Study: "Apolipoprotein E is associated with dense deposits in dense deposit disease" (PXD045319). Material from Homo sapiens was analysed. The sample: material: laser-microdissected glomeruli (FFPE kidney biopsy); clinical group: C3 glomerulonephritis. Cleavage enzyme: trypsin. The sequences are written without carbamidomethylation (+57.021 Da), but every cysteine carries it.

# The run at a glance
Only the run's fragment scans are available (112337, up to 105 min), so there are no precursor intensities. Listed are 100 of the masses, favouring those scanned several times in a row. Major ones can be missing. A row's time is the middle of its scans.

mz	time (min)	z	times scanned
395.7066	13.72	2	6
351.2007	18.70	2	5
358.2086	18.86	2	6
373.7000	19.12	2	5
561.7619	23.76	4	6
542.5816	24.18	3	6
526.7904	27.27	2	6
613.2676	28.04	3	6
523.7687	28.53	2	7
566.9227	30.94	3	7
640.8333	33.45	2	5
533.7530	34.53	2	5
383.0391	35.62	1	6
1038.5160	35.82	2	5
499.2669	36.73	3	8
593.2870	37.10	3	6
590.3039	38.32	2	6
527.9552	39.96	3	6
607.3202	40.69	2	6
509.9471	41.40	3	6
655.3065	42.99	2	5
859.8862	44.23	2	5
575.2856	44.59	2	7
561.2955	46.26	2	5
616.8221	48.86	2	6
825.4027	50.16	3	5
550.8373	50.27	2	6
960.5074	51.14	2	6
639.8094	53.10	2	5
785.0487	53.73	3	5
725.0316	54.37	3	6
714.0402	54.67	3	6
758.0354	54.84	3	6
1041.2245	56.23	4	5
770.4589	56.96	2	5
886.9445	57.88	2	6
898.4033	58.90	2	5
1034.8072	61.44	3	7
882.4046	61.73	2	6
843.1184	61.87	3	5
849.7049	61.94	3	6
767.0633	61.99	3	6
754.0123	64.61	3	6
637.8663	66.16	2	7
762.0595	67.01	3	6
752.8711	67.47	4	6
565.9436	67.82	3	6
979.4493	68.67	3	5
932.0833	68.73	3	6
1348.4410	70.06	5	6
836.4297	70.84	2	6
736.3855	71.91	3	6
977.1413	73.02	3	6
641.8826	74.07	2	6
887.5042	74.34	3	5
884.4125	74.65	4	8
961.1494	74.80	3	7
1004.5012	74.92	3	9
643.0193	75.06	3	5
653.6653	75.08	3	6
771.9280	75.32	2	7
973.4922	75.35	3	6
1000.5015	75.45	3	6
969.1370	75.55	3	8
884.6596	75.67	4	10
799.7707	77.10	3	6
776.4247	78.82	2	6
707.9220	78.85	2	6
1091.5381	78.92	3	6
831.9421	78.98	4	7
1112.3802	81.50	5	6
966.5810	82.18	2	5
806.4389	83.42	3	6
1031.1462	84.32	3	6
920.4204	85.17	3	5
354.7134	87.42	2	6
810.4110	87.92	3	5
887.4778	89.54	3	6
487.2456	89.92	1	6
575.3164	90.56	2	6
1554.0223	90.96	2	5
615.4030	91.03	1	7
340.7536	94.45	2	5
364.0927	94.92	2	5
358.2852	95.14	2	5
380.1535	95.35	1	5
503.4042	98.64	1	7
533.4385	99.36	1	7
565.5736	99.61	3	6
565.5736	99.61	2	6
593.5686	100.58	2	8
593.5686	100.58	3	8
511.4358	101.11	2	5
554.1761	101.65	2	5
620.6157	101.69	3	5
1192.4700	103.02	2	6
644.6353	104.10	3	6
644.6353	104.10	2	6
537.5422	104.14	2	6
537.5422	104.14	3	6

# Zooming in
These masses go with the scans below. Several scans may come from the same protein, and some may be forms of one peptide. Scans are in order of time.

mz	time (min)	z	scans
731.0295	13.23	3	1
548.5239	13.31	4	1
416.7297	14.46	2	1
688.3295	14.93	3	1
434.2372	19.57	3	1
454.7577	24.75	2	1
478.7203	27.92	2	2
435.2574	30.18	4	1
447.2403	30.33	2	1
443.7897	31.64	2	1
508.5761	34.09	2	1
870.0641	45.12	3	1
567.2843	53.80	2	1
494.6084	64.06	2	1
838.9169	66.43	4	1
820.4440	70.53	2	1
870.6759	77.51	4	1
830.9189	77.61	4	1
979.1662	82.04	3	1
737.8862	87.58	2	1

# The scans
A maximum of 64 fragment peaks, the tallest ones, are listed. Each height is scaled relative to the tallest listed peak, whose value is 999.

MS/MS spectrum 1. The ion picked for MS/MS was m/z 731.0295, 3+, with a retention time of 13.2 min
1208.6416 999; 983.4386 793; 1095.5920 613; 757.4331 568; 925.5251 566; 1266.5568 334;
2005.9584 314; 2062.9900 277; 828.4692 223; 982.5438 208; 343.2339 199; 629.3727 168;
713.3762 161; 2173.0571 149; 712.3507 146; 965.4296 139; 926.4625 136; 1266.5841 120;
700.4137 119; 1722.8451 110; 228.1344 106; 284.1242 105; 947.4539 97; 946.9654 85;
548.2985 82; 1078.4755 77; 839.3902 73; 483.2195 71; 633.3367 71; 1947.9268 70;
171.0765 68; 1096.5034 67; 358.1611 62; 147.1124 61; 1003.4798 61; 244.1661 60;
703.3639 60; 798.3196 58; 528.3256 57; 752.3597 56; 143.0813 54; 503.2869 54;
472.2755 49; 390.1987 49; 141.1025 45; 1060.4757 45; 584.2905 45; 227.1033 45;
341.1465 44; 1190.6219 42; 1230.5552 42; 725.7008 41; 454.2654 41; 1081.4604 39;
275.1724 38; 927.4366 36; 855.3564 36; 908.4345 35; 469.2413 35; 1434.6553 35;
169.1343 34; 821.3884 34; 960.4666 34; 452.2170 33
Annotated peaks: 147.1124: y1 +K; 244.1661: y2 +P; 528.3256: y5 +GRA; 629.3727: y6 +T; 700.4137: y7 +A; 757.4331: y8 +G; 828.4692: y9 +A; 925.5251: y10 +P; 982.5438: y11 +G; 1095.5920: y12 +P[+15.9949]; 548.2985: y12²⁺; 1208.6416: y13 +P[+15.9949]; 633.3367: y14²⁺ +G; 1722.8451: y19; 946.9654: y21²⁺ +P[+15.9949]G; 2005.9584: y22 +P[+15.9949]; 1003.4798: y22²⁺; 2062.9900: y23 +G; 469.2413: b5; 752.3597: b8 +P[+15.9949]P[+15.9949]G; 839.3902: b9 +S; 983.4386: b11 +SG; 1096.5034: b12 +P[+15.9949]; 1266.5568: b14 +P[+15.9949]G; 1434.6553: b16 +PA; 1947.9268: b22; 454.2654: y10-H2O²⁺; 1190.6219: y13-H2O; 452.2170: b5-NH3; 821.3884: b9-H2O; 965.4296: b11-H2O; 483.2195: b11-H2O²⁺; 1078.4755: b12-H2O; 143.0813: int GP[+15.9949]-CO; 171.0765: int GP[+15.9949]; 227.1033: int P[+15.9949]P[+15.9949]; 284.1242: int GP[+15.9949]P[+15.9949]; 341.1465: int GP[+15.9949]P[+15.9949]G
Proposed sequence: KGP[+15.9949]P[+15.9949]GP[+15.9949]P[+15.9949]GSSGP[+15.9949]P[+15.9949]GPAGATGRAPK
Estimated confidence: likely
From: Collagen alpha-4(IV) chain (COL4A4, P53420), if the peptide is right

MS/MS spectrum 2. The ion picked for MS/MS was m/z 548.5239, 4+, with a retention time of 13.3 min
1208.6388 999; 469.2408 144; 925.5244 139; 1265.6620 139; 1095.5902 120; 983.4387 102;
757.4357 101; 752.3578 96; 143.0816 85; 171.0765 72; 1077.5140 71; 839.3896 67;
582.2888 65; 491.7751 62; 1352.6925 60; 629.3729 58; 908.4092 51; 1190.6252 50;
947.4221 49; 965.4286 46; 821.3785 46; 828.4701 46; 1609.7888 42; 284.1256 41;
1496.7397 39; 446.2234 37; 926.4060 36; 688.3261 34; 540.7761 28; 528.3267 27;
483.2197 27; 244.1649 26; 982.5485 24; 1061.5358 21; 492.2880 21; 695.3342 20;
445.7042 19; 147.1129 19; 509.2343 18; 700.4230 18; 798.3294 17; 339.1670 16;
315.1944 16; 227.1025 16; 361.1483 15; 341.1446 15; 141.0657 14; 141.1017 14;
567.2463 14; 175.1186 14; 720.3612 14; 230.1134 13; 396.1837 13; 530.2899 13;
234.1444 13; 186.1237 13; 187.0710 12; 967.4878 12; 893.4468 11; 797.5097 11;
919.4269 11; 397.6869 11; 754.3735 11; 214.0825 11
Annotated peaks: 147.1129: y1 +K; 244.1649: y2 +P; 528.3267: y5 +GRA; 629.3729: y6 +T; 315.1944: y6²⁺; 234.1444: y7³⁺ +A; 757.4357: y8 +G; 828.4701: y9 +A; 925.5244: y10 +P; 982.5485: y11 +G; 491.7751: y11²⁺; 1095.5902: y12 +P[+15.9949]; 1208.6388: y13 +P[+15.9949]; 1265.6620: y14 +G; 1352.6925: y15 +S; 720.3612: y16²⁺ +S; 1496.7397: y17 +G; 1609.7888: y18 +P[+15.9949]; 688.3261: y23³⁺; 186.1237: b2 +KG; 469.2408: b5 +P[+15.9949]P[+15.9949]G; 582.2888: b6 +P[+15.9949]; 695.3342: b7 +P[+15.9949]; 752.3578: b8 +G; 839.3896: b9 +S; 983.4387: b11 +SG; 1190.6252: y13-H2O; 339.1670: b7-H2O²⁺; 821.3785: b9-H2O; 908.4092: b10-H2O; 965.4286: b11-H2O; 483.2197: b11-H2O²⁺; 143.0816: int GP[+15.9949]-CO; 171.0765: int GP[+15.9949]; 227.1025: int P[+15.9949]P[+15.9949]; 230.1134: int GAT; 284.1256: int GP[+15.9949]P[+15.9949]; 341.1446: int GP[+15.9949]P[+15.9949]G; 509.2343: int P[+15.9949]P[+15.9949]GPAG
Proposed sequence: KGP[+15.9949]P[+15.9949]GP[+15.9949]P[+15.9949]GSSGP[+15.9949]P[+15.9949]GPAGATGRAPK
Estimated confidence: likely
From: Collagen alpha-4(IV) chain (COL4A4, P53420), if the peptide is right

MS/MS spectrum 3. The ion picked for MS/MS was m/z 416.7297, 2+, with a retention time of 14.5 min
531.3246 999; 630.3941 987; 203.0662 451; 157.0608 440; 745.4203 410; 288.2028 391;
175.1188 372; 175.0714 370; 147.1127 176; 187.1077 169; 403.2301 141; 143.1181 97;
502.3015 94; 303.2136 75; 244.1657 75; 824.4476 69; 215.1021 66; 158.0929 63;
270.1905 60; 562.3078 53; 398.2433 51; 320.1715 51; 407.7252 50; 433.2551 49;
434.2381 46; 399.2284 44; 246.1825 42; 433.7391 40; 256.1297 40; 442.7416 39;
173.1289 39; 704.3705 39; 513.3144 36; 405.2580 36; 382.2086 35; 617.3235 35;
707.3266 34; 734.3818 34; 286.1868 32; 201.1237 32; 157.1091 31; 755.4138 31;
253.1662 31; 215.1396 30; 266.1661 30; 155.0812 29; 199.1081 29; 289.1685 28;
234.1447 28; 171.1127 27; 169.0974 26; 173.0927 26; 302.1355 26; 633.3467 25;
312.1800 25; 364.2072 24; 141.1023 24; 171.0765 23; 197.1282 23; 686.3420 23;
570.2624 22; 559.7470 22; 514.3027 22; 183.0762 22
Annotated peaks: 147.1127: y1 +K; 303.2136: y2 +R; 531.3246: y4 +DI; 266.1661: y4²⁺; 630.3941: y5 +V; 745.4203: y6 +D; 203.0662: b2 +SD; 302.1355: b3 +V; 686.3420: b6 +DIR; 286.1868: y2-NH3; 513.3144: y4-H2O; 514.3027: y4-NH3; 364.2072: y6-H2O²⁺; 175.0714: a2; 407.7252: precursor-H2O²⁺; 187.1077: int DV-CO; 215.1021: int DV; 270.1905: int IR
Proposed sequence: SDVDIRK
Estimated confidence: very likely
From: POTE ankyrin domain family member E (POTEE, Q6S8J3) (or a close relative)

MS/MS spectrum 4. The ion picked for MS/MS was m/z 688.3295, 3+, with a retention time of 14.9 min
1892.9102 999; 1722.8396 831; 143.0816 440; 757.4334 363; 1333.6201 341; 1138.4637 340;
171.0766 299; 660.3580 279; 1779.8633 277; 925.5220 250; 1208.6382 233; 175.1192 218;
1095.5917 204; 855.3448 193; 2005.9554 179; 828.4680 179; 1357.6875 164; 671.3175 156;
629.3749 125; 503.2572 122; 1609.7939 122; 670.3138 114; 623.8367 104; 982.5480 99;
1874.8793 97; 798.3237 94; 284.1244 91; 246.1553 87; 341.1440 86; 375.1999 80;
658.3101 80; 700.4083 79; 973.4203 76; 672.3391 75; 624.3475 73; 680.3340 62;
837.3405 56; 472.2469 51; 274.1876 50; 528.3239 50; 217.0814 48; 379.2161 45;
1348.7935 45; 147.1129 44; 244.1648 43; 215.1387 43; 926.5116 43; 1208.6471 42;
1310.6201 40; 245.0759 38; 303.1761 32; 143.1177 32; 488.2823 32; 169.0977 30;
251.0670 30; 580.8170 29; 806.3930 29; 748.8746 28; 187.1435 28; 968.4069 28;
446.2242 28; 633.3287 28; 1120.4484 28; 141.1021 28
Annotated peaks: 147.1129: y1 +K; 244.1648: y2 +P; 528.3239: y5 +GRA; 629.3749: y6 +T; 700.4083: y7 +A; 757.4334: y8 +G; 379.2161: y8²⁺; 828.4680: y9 +A; 925.5220: y10 +P; 982.5480: y11 +G; 1095.5917: y12 +P[+15.9949]; 1208.6382: y13 +P[+15.9949]; 633.3287: y14²⁺ +G; 748.8746: y17²⁺ +GSS; 1609.7939: y18 +P[+15.9949]; 1722.8396: y19 +P[+15.9949]; 1779.8633: y20 +G; 1892.9102: y21 +P[+15.9949]; 2005.9554: y22 +P[+15.9949]; 171.0766: b2 +GP[+15.9949]; 284.1244: b3 +P[+15.9949]; 341.1440: b4 +G; 798.3237: b9; 855.3448: b10 +G; 1138.4637: b13 +P[+15.9949]P[+15.9949]G; 1874.8793: y21-H2O; 837.3405: b10-H2O; 1120.4484: b13-H2O; 143.0816: a2; 141.1021: int PA-CO; 169.0977: int PA
Proposed sequence: GP[+15.9949]P[+15.9949]GP[+15.9949]P[+15.9949]GSSGP[+15.9949]P[+15.9949]GPAGATGRAPK
Estimated confidence: very likely
From: Collagen alpha-4(IV) chain (COL4A4, P53420)

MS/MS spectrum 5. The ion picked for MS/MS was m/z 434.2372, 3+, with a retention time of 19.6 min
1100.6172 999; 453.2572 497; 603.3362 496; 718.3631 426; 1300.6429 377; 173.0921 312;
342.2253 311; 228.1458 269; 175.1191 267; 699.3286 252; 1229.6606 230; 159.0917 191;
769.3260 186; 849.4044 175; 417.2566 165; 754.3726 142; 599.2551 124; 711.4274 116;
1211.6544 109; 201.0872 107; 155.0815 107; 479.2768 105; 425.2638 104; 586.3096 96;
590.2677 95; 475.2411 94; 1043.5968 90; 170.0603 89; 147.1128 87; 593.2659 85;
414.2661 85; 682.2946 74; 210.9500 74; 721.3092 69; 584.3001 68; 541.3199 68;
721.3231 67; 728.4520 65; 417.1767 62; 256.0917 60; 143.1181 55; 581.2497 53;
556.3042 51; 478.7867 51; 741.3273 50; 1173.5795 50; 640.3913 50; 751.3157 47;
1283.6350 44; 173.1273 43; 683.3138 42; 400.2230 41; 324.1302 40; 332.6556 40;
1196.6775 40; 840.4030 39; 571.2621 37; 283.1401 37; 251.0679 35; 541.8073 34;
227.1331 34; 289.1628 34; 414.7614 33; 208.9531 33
Annotated peaks: 175.1191: y1 +R; 728.4520: y6; 414.2661: y7²⁺ +V; 478.7867: y8²⁺ +E; 1043.5968: y9 +S; 1100.6172: y10 +G; 1229.6606: y11 +E; 201.0872: b2 +AE; 541.3199: y4-NH3; 640.3913: y5-NH3; 711.4274: y6-NH3; 541.8073: y10-H2O²⁺; 1211.6544: y11-H2O; 173.0921: a2
Proposed sequence: AEGSEVAVVQRR
Estimated confidence: near certain
From: Dendrin (DDN, O94850)
Probably mixed in: RAPQMDWNRK/3 at m/z 434.56, with 147.1128: y1; 228.1458: b2; 417.2566: y3; 453.2572: b4; 584.3001: b5; 603.3362: y4; 699.3286: b6; 718.3631: y5; 849.4044: y6

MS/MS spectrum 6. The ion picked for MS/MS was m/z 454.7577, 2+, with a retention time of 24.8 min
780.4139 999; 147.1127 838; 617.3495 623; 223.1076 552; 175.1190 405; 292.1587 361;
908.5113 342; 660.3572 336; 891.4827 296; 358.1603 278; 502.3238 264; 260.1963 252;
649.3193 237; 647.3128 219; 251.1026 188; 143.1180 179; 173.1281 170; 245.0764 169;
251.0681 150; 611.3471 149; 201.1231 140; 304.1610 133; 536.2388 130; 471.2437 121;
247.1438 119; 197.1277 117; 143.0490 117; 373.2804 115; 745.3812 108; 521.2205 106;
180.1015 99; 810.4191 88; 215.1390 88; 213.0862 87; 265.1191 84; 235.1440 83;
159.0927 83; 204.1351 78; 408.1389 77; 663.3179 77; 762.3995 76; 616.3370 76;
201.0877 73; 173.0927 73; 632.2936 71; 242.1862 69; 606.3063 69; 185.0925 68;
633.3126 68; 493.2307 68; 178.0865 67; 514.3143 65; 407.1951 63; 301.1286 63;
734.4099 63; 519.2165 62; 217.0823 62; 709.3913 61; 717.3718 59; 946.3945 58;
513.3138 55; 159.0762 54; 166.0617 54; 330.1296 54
Annotated peaks: 147.1127: y1 +K; 260.1963: y2 +I; 373.2804: y3 +I; 502.3238: y4 +E; 173.0927: b2 +AT; 407.1951: b4 +AY; 536.2388: b5 +E; 649.3193: b6 +I; 762.3995: b7 +I; 242.1862: y2-H2O; 734.4099: a7; 908.5113: precursor
Proposed sequence: ATAYEIIK
Estimated confidence: very likely
From: L-lactate dehydrogenase A-like 6B (LDHAL6B, Q9BYZ2)

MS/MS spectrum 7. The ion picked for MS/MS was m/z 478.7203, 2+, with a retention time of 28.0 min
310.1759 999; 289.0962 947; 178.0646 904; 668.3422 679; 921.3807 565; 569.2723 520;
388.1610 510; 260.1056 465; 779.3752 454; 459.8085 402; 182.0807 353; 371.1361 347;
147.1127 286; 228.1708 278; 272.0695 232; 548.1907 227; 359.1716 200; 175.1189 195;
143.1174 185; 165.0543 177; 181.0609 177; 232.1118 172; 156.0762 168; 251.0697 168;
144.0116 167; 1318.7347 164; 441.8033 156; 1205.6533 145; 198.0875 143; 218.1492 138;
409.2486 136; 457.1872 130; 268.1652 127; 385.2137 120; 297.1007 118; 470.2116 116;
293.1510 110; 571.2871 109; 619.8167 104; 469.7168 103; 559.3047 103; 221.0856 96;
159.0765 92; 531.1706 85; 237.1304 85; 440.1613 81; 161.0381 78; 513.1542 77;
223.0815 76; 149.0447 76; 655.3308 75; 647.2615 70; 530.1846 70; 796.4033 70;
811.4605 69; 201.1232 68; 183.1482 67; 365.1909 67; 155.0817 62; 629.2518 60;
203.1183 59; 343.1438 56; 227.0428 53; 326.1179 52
Annotated peaks: 182.0807: y1 +Y; 310.1759: y2 +K; 409.2486: y3 +V; 569.2723: y4 +C; 668.3422: y5 +V; 796.4033: y6 +Q; 289.0962: b2 +CQ; 388.1610: b3 +V; 548.1907: b4 +C; 647.2615: b5 +V; 293.1510: y2-NH3; 779.3752: y6-NH3; 272.0695: b2-NH3; 371.1361: b3-NH3; 530.1846: b4-H2O; 531.1706: b4-NH3; 629.2518: b5-H2O; 469.7168: precursor-H2O²⁺; 470.2116: precursor-NH3²⁺; 228.1708: int VK; 232.1118: int VC-CO; 260.1056: int VC; 359.1716: int VCV
Proposed sequence: CQVCVKY
Estimated confidence: near certain
From: Collagen alpha-4(IV) chain (COL4A4, P53420)

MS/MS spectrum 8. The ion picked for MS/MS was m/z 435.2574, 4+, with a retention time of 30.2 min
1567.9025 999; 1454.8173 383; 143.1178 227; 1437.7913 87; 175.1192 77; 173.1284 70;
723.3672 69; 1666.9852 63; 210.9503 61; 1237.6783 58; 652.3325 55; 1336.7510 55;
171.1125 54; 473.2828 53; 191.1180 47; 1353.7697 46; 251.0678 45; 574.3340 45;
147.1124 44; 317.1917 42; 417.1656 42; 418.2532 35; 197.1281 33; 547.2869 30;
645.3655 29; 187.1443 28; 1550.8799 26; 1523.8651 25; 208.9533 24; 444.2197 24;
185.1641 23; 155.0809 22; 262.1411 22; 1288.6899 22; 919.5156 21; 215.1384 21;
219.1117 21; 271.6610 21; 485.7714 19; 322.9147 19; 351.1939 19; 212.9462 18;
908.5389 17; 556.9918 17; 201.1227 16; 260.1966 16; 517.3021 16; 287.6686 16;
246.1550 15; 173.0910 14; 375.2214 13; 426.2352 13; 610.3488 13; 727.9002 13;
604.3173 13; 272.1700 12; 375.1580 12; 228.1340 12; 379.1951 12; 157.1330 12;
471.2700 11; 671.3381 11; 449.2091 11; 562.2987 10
Annotated peaks: 175.1192: y1 +R; 547.2869: y5; 485.7714: y9²⁺; 1353.7697: y12 +VQR; 1454.8173: y13 +T; 727.9002: y13²⁺; 1567.9025: y14 +I; 1666.9852: y15 +V; 171.1125: b2 +AV; 1237.6783: y11-NH3; 1336.7510: y12-NH3; 1437.7913: y13-NH3; 1550.8799: y14-NH3; 143.1178: a2; 155.0809: int PG; 173.1284: int TV-CO; 187.1443: int IT-CO; 197.1281: int IT-H2O; 201.1227: int TV; 215.1384: int IT; 228.1340: int VQ
Proposed sequence: AVITVQRPGRIPTSSR
Estimated confidence: very likely
From: Laminin subunit beta-1 (LAMB1, P07942)

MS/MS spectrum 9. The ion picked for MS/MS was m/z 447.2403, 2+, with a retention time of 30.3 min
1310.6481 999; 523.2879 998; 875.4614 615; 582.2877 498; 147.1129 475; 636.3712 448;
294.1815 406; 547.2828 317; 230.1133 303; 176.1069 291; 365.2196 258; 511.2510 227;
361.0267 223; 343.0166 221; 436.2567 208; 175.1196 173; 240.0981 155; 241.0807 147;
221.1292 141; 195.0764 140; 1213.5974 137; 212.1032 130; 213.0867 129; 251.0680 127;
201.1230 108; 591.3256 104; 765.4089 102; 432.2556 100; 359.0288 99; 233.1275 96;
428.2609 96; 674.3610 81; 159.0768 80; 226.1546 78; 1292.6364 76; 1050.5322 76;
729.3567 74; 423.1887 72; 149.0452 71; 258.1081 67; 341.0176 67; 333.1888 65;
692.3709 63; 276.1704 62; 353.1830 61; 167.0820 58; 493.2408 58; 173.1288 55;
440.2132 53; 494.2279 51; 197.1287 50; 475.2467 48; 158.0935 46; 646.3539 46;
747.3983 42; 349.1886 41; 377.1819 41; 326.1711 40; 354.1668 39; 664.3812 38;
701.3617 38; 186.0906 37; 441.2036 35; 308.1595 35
Annotated peaks: 147.1129: y1 +K; 294.1815: y2 +F; 365.2196: y3 +A; 436.2567: y4 +A; 523.2879: y5 +S; 636.3712: y6 +I; 765.4089: y7 +E; 258.1081: b2 +QE; 276.1704: y2-H2O; 747.3983: y7-H2O; 240.0981: b2-H2O; 241.0807: b2-NH3; 353.1830: b3-H2O; 354.1668: b3-NH3; 440.2132: b4-H2O; 441.2036: b4-NH3; 511.2510: b5-H2O; 582.2877: b6-H2O; 729.3567: b7-H2O; 230.1133: a2; 159.0768: int SA; 173.1288: int IS-CO; 201.1230: int IS; 377.1819: int SAAF
Proposed sequence: QEISAAFK
Estimated confidence: near certain
From: Annexin A5 (ANXA5, P08758)

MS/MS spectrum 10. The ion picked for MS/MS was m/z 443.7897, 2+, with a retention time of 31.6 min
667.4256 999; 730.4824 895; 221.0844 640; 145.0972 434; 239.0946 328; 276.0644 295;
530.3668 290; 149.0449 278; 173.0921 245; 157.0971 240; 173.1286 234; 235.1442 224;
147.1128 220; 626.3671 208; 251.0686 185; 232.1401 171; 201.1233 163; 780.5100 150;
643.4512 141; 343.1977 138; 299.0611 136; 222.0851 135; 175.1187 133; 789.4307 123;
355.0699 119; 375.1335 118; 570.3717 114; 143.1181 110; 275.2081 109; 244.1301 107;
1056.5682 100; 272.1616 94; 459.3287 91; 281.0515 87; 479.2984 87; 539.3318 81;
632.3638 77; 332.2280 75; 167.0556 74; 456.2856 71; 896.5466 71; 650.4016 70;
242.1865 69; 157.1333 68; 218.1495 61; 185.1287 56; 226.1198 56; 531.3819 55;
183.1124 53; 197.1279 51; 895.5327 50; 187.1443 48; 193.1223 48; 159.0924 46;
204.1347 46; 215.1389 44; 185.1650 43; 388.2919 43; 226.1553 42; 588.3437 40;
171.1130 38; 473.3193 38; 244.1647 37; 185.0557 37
Annotated peaks: 147.1128: y1 +K; 275.2081: y2 +K; 388.2919: y3 +L; 730.4824: y6 +KDV; 157.0971: b2 +GV
Proposed sequence: GVKDVLKK
Estimated confidence: very likely
From: 3'-5' exoribonuclease 1 (ERI1, Q8IV48)
Probably mixed in: TAVCDIPPRGLK/3 at m/z 442.91, with 173.0921: b2; 272.1616: b3; 473.3193: y4; 570.3717: y5; 667.4256: y6; 780.5100: y7; 895.5327: y8

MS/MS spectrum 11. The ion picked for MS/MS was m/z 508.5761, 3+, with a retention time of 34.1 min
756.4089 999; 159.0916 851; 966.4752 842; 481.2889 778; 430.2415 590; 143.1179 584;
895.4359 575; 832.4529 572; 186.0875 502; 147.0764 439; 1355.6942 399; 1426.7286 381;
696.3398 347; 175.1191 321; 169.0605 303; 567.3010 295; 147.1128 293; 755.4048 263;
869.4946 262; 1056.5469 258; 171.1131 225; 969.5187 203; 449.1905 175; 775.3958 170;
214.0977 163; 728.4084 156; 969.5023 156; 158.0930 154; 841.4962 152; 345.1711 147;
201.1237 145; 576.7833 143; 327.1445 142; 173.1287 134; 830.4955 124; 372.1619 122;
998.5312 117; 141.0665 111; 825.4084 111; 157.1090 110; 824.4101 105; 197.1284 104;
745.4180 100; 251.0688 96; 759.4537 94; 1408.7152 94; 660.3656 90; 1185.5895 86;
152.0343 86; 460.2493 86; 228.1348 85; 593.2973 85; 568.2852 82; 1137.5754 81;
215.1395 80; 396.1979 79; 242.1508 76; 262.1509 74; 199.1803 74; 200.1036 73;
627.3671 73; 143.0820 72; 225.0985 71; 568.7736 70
Annotated peaks: 175.1191: y1 +R; 430.2415: y4 +PSA; 567.3010: y5 +H; 696.3398: y6 +E; 824.4101: y7 +Q; 895.4359: y8 +A; 966.4752: y9 +A; 576.7833: y10²⁺ +W; 186.0875: b2 +GQ; 372.1619: b3 +W; 157.1090: y1-H2O; 169.0605: b2-NH3; 158.0930: a2; 159.0916: imm W; 825.4084: y7 13C
Proposed sequence: GQWWAAQEHPSAR
Estimated confidence: near certain
From: Papilin (PAPLN, O95428)

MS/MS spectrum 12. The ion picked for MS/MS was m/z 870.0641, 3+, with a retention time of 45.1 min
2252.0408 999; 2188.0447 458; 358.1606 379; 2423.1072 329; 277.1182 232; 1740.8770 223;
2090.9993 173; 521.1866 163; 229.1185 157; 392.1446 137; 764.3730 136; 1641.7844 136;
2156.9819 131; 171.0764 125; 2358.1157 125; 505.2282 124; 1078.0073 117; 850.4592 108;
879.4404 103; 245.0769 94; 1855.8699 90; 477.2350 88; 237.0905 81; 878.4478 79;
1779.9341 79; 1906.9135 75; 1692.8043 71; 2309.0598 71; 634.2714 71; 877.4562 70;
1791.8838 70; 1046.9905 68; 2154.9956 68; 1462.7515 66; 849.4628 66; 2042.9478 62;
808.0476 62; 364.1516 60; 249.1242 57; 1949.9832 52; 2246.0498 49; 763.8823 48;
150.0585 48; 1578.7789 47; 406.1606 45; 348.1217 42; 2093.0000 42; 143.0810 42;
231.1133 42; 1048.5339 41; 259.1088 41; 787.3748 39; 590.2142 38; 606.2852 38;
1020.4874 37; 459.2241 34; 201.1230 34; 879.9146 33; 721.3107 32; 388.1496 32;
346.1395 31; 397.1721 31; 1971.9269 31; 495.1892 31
Annotated peaks: no ion series assigned
Proposed sequence: none found

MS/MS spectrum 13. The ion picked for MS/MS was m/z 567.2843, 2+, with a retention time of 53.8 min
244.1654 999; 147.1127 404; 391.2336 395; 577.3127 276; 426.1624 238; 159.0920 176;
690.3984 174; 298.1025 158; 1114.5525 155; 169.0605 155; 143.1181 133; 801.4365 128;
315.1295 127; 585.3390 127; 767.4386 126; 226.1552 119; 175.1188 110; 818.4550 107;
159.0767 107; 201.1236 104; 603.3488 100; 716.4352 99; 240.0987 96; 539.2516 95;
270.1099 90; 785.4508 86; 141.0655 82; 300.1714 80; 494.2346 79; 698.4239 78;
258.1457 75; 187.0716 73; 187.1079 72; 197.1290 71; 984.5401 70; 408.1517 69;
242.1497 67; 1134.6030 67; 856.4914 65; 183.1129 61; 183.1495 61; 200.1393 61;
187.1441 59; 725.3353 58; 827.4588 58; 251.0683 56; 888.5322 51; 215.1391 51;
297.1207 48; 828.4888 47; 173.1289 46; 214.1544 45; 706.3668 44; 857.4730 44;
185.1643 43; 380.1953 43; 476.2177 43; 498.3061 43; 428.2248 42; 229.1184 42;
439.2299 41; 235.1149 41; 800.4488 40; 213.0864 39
Annotated peaks: 147.1127: y1 +K; 244.1654: y2 +P; 391.2336: y3 +F; 577.3127: y4 +W; 690.3984: y5 +I; 818.4550: y6 +Q; 187.0716: b2 +EG; 226.1552: y2-H2O; 801.4365: y6-NH3; 169.0605: b2-H2O; 298.1025: b3-H2O; 426.1624: b4-H2O; 159.0767: a2; 214.1544: int QI-CO; 242.1497: int QI; 297.1207: int GEQ-H2O; 300.1714: int IW; 315.1295: int GEQ; 159.0920: imm W
Proposed sequence: EGEQIWFPK
Estimated confidence: near certain
From: Dendrin (DDN, O94850)

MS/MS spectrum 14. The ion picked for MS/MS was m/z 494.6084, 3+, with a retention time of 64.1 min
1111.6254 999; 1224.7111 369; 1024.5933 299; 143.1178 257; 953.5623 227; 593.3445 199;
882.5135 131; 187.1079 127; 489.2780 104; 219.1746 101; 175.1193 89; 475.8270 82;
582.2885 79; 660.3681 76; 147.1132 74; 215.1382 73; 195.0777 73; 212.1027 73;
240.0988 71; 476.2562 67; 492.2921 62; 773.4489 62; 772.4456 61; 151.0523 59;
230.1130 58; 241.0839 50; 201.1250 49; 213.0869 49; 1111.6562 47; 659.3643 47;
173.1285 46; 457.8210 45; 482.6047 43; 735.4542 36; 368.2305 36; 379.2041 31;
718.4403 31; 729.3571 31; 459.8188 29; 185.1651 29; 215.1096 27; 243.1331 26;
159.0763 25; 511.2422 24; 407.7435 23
Relative to scan 9, the neutral mass is about 588.34 Da heavier. Shifted by that mass: scan 9's y1 to 735.4542 (y6 here), y2 to 882.5135 (y7 here), y3 to 953.5623 (y8 here), y4 to 1024.5933 (y9 here), y5 to 1111.6254 (y10 here).
Annotated peaks: 175.1193: y1 +R; 379.2041: y3 +FG; 492.2921: y4 +L; 593.3445: y5 +T; 735.4542: y6 +K[+14.0157]; 368.2305: y6²⁺; 882.5135: y7 +F; 953.5623: y8 +A; 1024.5933: y9 +A; 1111.6254: y10 +S; 1224.7111: y11 +I; 215.1096: y2-NH3; 240.0988: b2-H2O; 241.0839: b2-NH3; 582.2885: b6-H2O; 729.3571: b7-H2O; 230.1130: a2; 159.0763: int SA; 173.1285: int IS-CO; 201.1250: int IS; 215.1382: int TL; 243.1331: int EI
Proposed sequence: QEISAAFK[+14.0157]TLFGR
Estimated confidence: very likely
From: Annexin A5 (ANXA5, P08758)

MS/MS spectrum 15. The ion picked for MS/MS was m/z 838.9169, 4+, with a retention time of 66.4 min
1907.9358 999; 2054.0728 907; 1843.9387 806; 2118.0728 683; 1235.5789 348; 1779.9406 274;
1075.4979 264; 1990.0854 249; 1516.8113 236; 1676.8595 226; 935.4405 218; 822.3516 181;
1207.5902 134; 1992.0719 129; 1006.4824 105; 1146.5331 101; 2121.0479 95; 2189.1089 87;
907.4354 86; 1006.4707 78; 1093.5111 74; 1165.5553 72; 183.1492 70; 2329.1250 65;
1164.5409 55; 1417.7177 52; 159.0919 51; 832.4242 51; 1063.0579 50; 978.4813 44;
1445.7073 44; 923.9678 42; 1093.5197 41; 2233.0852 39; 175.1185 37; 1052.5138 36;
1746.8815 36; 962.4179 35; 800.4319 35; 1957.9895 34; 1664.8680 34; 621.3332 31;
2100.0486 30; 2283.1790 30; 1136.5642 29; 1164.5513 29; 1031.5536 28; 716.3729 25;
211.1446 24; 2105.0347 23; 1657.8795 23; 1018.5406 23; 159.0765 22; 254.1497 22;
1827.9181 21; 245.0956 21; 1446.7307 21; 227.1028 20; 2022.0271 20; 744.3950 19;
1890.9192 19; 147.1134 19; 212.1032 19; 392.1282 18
Annotated peaks: 175.1185: y1 +R; 621.3332: y5; 1516.8113: y13; 832.4242: y14²⁺ +M[+15.9949]; 1907.9358: y16 +PM[+15.9949]; 2118.0728: y18 +PL; 2189.1089: y19 +A; 822.3516: b6; 935.4405: b7 +L; 1006.4707: b8 +A; 1093.5111: b9 +S; 1164.5409: b10 +A; 1235.5789: b11 +A; 1445.7073: b13 +PL; 800.4319: y14-CH4SO²⁺; 1746.8815: y15-CH4SO; 1843.9387: y16-CH4SO; 1890.9192: y16-NH3; 2054.0728: y18-CH4SO; 2100.0486: y18-H2O; 2283.1790: y21-CH4SO; 1075.4979: b9-H2O; 1146.5331: b10-H2O; 907.4354: a7; 978.4813: a8; 1207.5902: a11; 1417.7177: a13; 159.0765: int AS; 183.1492: int PL-CO; 211.1446: int PL; 245.0956: int PM[+15.9949]; 392.1282: int PM[+15.9949]M[+15.9949]; 159.0919: imm W
Proposed sequence: NDRSYWLASAAPLPM[+15.9949]M[+15.9949]PLSEEAIRPYVSR
Estimated confidence: very likely
From: Collagen alpha-4(IV) chain (COL4A4, P53420)

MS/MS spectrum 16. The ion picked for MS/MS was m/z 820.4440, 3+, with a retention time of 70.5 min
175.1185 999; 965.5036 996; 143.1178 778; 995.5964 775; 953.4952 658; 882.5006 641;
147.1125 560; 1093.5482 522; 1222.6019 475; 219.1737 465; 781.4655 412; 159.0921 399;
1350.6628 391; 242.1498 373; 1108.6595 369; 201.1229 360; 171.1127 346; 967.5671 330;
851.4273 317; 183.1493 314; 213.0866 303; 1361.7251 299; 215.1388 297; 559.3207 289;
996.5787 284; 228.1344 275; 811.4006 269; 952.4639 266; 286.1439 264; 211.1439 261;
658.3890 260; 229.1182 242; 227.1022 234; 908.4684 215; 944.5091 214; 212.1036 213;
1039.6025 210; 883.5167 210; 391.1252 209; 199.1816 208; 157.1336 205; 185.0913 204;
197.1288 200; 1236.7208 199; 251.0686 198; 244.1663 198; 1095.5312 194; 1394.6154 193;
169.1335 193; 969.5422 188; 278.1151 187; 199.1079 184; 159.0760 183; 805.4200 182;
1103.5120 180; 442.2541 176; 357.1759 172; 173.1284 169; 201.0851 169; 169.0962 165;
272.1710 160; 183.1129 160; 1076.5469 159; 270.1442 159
Annotated peaks: 175.1185: y1 +R; 559.3207: y5; 658.3890: y6 +V; 908.4684: y8 +SY; 965.5036: y9 +G; 1093.5482: y10 +Q; 1222.6019: y11 +E; 1350.6628: y12 +Q; 882.5006: b7; 995.5964: b8 +L; 1108.6595: b9 +L; 1236.7208: b10 +Q; 1076.5469: y10-NH3; 199.1816: a2
Proposed sequence: LLREELQLLQEQGSYVGEVVR selected as M+1
Estimated confidence: likely
Lower-ranked matches: LLREELQLLQ[+0.9840]EQGSYVGEVVR (long shot)
From: 26S proteasome regulatory subunit 8 (PSMC5, P62195)

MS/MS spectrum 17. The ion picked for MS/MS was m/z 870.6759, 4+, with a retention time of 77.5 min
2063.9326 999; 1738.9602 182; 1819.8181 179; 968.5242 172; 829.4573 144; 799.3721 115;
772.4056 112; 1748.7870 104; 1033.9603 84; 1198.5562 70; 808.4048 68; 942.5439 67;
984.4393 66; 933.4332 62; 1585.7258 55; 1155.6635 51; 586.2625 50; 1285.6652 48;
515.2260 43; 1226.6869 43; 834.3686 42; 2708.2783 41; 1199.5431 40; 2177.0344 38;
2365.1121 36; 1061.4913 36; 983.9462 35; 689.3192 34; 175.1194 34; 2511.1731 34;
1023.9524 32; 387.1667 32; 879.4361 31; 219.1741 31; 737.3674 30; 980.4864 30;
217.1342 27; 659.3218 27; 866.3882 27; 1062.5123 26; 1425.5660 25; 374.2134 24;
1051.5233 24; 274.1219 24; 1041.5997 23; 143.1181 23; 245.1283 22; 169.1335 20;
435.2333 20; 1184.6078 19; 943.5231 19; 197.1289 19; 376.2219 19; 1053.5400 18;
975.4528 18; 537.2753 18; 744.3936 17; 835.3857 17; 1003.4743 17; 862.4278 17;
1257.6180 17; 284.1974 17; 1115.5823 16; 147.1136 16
Annotated peaks: 175.1194: y1 +R; 374.2134: y3 +AQ; 537.2753: y4 +Y; 834.3686: y6 +CH; 933.4332: y7 +V; 1061.4913: y8 +Q; 1198.5562: y9 +H; 1585.7258: y12 +CNI; 1748.7870: y13 +Y; 1819.8181: y14 +A; 983.9462: y15²⁺ +F; 2063.9326: y16 +P; 2177.0344: y17 +L; 2365.1121: y19 +ST; 2708.2783: y22 +PVF; 284.1974: b3 +LGL; 659.3218: b7; 772.4056: b8 +L; 968.5242: b10 +PV; 1115.5823: b11 +F; 866.3882: y13-NH3²⁺; 1023.9524: y16-NH3²⁺; 1184.6078: b12-H2O; 1285.6652: b13-H2O; 143.1181: a2; 169.1335: int PV-CO; 197.1289: int PV; 217.1342: int PF-CO; 245.1283: int PF; 274.1219: int CL; 984.4393: y15²⁺ 13C
Proposed sequence: LGLAGSCLPVFSTLPFAYCNIHQVCHYAQR
Estimated confidence: near certain
From: Collagen alpha-4(IV) chain (COL4A4, P53420)

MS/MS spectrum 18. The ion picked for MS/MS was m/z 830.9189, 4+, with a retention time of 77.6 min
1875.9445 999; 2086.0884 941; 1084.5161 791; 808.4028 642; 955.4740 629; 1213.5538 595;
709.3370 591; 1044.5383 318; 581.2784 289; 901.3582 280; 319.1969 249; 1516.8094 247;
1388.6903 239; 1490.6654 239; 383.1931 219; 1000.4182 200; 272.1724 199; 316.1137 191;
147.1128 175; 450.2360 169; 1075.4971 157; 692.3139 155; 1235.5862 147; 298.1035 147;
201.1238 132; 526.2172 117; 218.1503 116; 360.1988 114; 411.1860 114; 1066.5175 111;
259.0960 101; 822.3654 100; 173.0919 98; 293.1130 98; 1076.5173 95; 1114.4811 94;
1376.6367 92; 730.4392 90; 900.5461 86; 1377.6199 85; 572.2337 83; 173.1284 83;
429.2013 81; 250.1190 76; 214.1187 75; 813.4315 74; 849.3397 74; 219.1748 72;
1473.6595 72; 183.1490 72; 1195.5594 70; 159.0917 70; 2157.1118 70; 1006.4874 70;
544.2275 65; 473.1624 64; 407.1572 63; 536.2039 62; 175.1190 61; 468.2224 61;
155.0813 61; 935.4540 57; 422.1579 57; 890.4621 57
Compared with scan 15, the neutral mass is about 31.99 Da lighter. Recurring here: that scan's b6, b7, b8, b11, y1 and y13. Shifted by that mass: scan 15's y16 to 1875.9445, y18 to 2086.0884, y19 to 2157.1118.
Annotated peaks: 175.1190: y1 +R; 1516.8094: y13; 1875.9445: y16 +PMM; 2086.0884: y18 +PL; 2157.1118: y19 +A; 822.3654: b6; 935.4540: b7 +L; 468.2224: b7²⁺; 1006.4874: b8 +A; 1235.5862: b11 +SAA; 1075.4971: b9-H2O; 159.0917: imm W
Proposed sequence: NDRSYWLASAAPLPMMPLSEEAIRPYVSR
Estimated confidence: very likely
From: Collagen alpha-4(IV) chain (COL4A4, P53420)

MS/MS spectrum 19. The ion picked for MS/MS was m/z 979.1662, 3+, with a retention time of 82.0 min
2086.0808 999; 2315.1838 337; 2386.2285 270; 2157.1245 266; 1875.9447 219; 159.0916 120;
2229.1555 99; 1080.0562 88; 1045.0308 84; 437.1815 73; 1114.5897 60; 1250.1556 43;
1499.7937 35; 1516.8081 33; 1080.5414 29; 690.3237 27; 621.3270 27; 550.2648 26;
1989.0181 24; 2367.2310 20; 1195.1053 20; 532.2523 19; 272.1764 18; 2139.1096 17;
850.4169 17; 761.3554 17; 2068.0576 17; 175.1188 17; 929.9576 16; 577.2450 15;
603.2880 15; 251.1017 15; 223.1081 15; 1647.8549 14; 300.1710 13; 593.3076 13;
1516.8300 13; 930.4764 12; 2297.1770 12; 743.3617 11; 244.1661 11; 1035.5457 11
Against scan 18, the neutral mass is about 385.17 Da lighter. The peaks in common include scan 18's y1, y13, y16, y18 and y19. Moved by the same mass: that scan's b11 to 850.4169 (b8 here).
Annotated peaks: 175.1188: y1 +R; 621.3270: y5; 1516.8081: y13; 1647.8549: y14 +M; 1875.9447: y16 +PM; 1989.0181: y17 +L; 2086.0808: y18 +P; 2157.1245: y19 +A; 1114.5897: y20²⁺ +A; 2386.2285: y22 +AS; 1250.1556: y23²⁺ +L; 251.1017: b2 +SY; 437.1815: b3 +W; 550.2648: b4 +L; 850.4169: b8; 2315.1838: b21; 1499.7937: y13-NH3; 929.9576: y16-NH3²⁺; 2068.0576: y18-H2O; 2139.1096: y19-H2O; 532.2523: b4-H2O; 603.2880: b5-H2O; 690.3237: b6-H2O; 761.3554: b7-H2O; 223.1081: a2; 272.1764: int WL-CO; 300.1710: int WL; 159.0916: imm W
Proposed sequence: SYWLASAAPLPMMPLSEEAIRPYVSR
Estimated confidence: very likely
From: Collagen alpha-4(IV) chain (COL4A4, P53420)

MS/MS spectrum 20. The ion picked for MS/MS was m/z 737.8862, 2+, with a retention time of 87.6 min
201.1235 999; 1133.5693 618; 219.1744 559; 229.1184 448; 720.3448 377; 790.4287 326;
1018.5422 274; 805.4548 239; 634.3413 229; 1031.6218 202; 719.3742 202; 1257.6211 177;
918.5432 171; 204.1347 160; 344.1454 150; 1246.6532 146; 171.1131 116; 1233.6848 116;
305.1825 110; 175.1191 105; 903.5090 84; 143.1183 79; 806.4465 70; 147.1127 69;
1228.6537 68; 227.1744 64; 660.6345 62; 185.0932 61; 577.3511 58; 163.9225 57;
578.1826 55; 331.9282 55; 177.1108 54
Annotated peaks: 147.1127: y1 +K; 204.1347: y2 +G; 305.1825: y3 +T; 634.3413: y6 +SEL; 790.4287: y7 +K[+27.9949]; 903.5090: y8 +L; 1018.5422: y9 +D; 1133.5693: y10 +D; 1246.6532: y11 +L; 229.1184: b2 +DL; 1228.6537: y11-H2O; 201.1235: a2; 227.1744: int LL; 344.1454: int LDD
Proposed sequence: DLLDDLK[+27.9949]SELTGK
Estimated confidence: very likely
From: Annexin A5 (ANXA5, P08758)

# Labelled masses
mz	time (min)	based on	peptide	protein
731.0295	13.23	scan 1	KGP[+15.9949]P[+15.9949]GP[+15.9949]P[+15.9949]GSSGP[+15.9949]P[+15.9949]GPAGATGRAPK (uncertain)	COL4A4, if the peptide is right
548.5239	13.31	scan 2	KGP[+15.9949]P[+15.9949]GP[+15.9949]P[+15.9949]GSSGP[+15.9949]P[+15.9949]GPAGATGRAPK (uncertain)	COL4A4, if the peptide is right
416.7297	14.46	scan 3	SDVDIRK	POTEE (or a close relative)
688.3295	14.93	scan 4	GP[+15.9949]P[+15.9949]GP[+15.9949]P[+15.9949]GSSGP[+15.9949]P[+15.9949]GPAGATGRAPK	COL4A4
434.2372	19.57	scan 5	AEGSEVAVVQRR	DDN
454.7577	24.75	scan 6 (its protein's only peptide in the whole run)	ATAYEIIK	LDHAL6B (rests on one peptide)
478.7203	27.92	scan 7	CQVCVKY	COL4A4
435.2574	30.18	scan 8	AVITVQRPGRIPTSSR	LAMB1
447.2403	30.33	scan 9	QEISAAFK	ANXA5
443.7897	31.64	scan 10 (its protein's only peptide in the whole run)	GVKDVLKK	ERI1 (rests on one peptide)
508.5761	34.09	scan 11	GQWWAAQEHPSAR	PAPLN
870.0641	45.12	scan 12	no label	-
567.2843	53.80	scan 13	EGEQIWFPK	DDN
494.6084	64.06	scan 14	QEISAAFK[+14.0157]TLFGR	ANXA5
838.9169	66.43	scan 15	NDRSYWLASAAPLPM[+15.9949]M[+15.9949]PLSEEAIRPYVSR	COL4A4
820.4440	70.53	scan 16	LLREELQLLQEQGSYVGEVVR selected as M+1 (modification uncertain)	PSMC5
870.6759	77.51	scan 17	LGLAGSCLPVFSTLPFAYCNIHQVCHYAQR	COL4A4
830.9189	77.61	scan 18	NDRSYWLASAAPLPMMPLSEEAIRPYVSR	COL4A4
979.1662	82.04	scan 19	SYWLASAAPLPMMPLSEEAIRPYVSR	COL4A4
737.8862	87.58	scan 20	DLLDDLK[+27.9949]SELTGK	ANXA5

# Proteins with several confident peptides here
- Scans 4, 7, 15, 17, 18 and 19: 5 peptides of Collagen alpha-4(IV) chain (COL4A4, P53420). These scans cover residues 1230-1252, 1507-1565 and 1683-1689 of its 1690 residues. Scans 1 and 2 may belong here too.
- Scans 5 and 13: 2 peptides of Dendrin (DDN, O94850). These scans cover residues 376-384 and 584-595 of its 711 residues.
- Scans 9, 14 and 20: 3 peptides of Annexin A5 (ANXA5, P08758). These scans cover residues 51-76 of its 320 residues.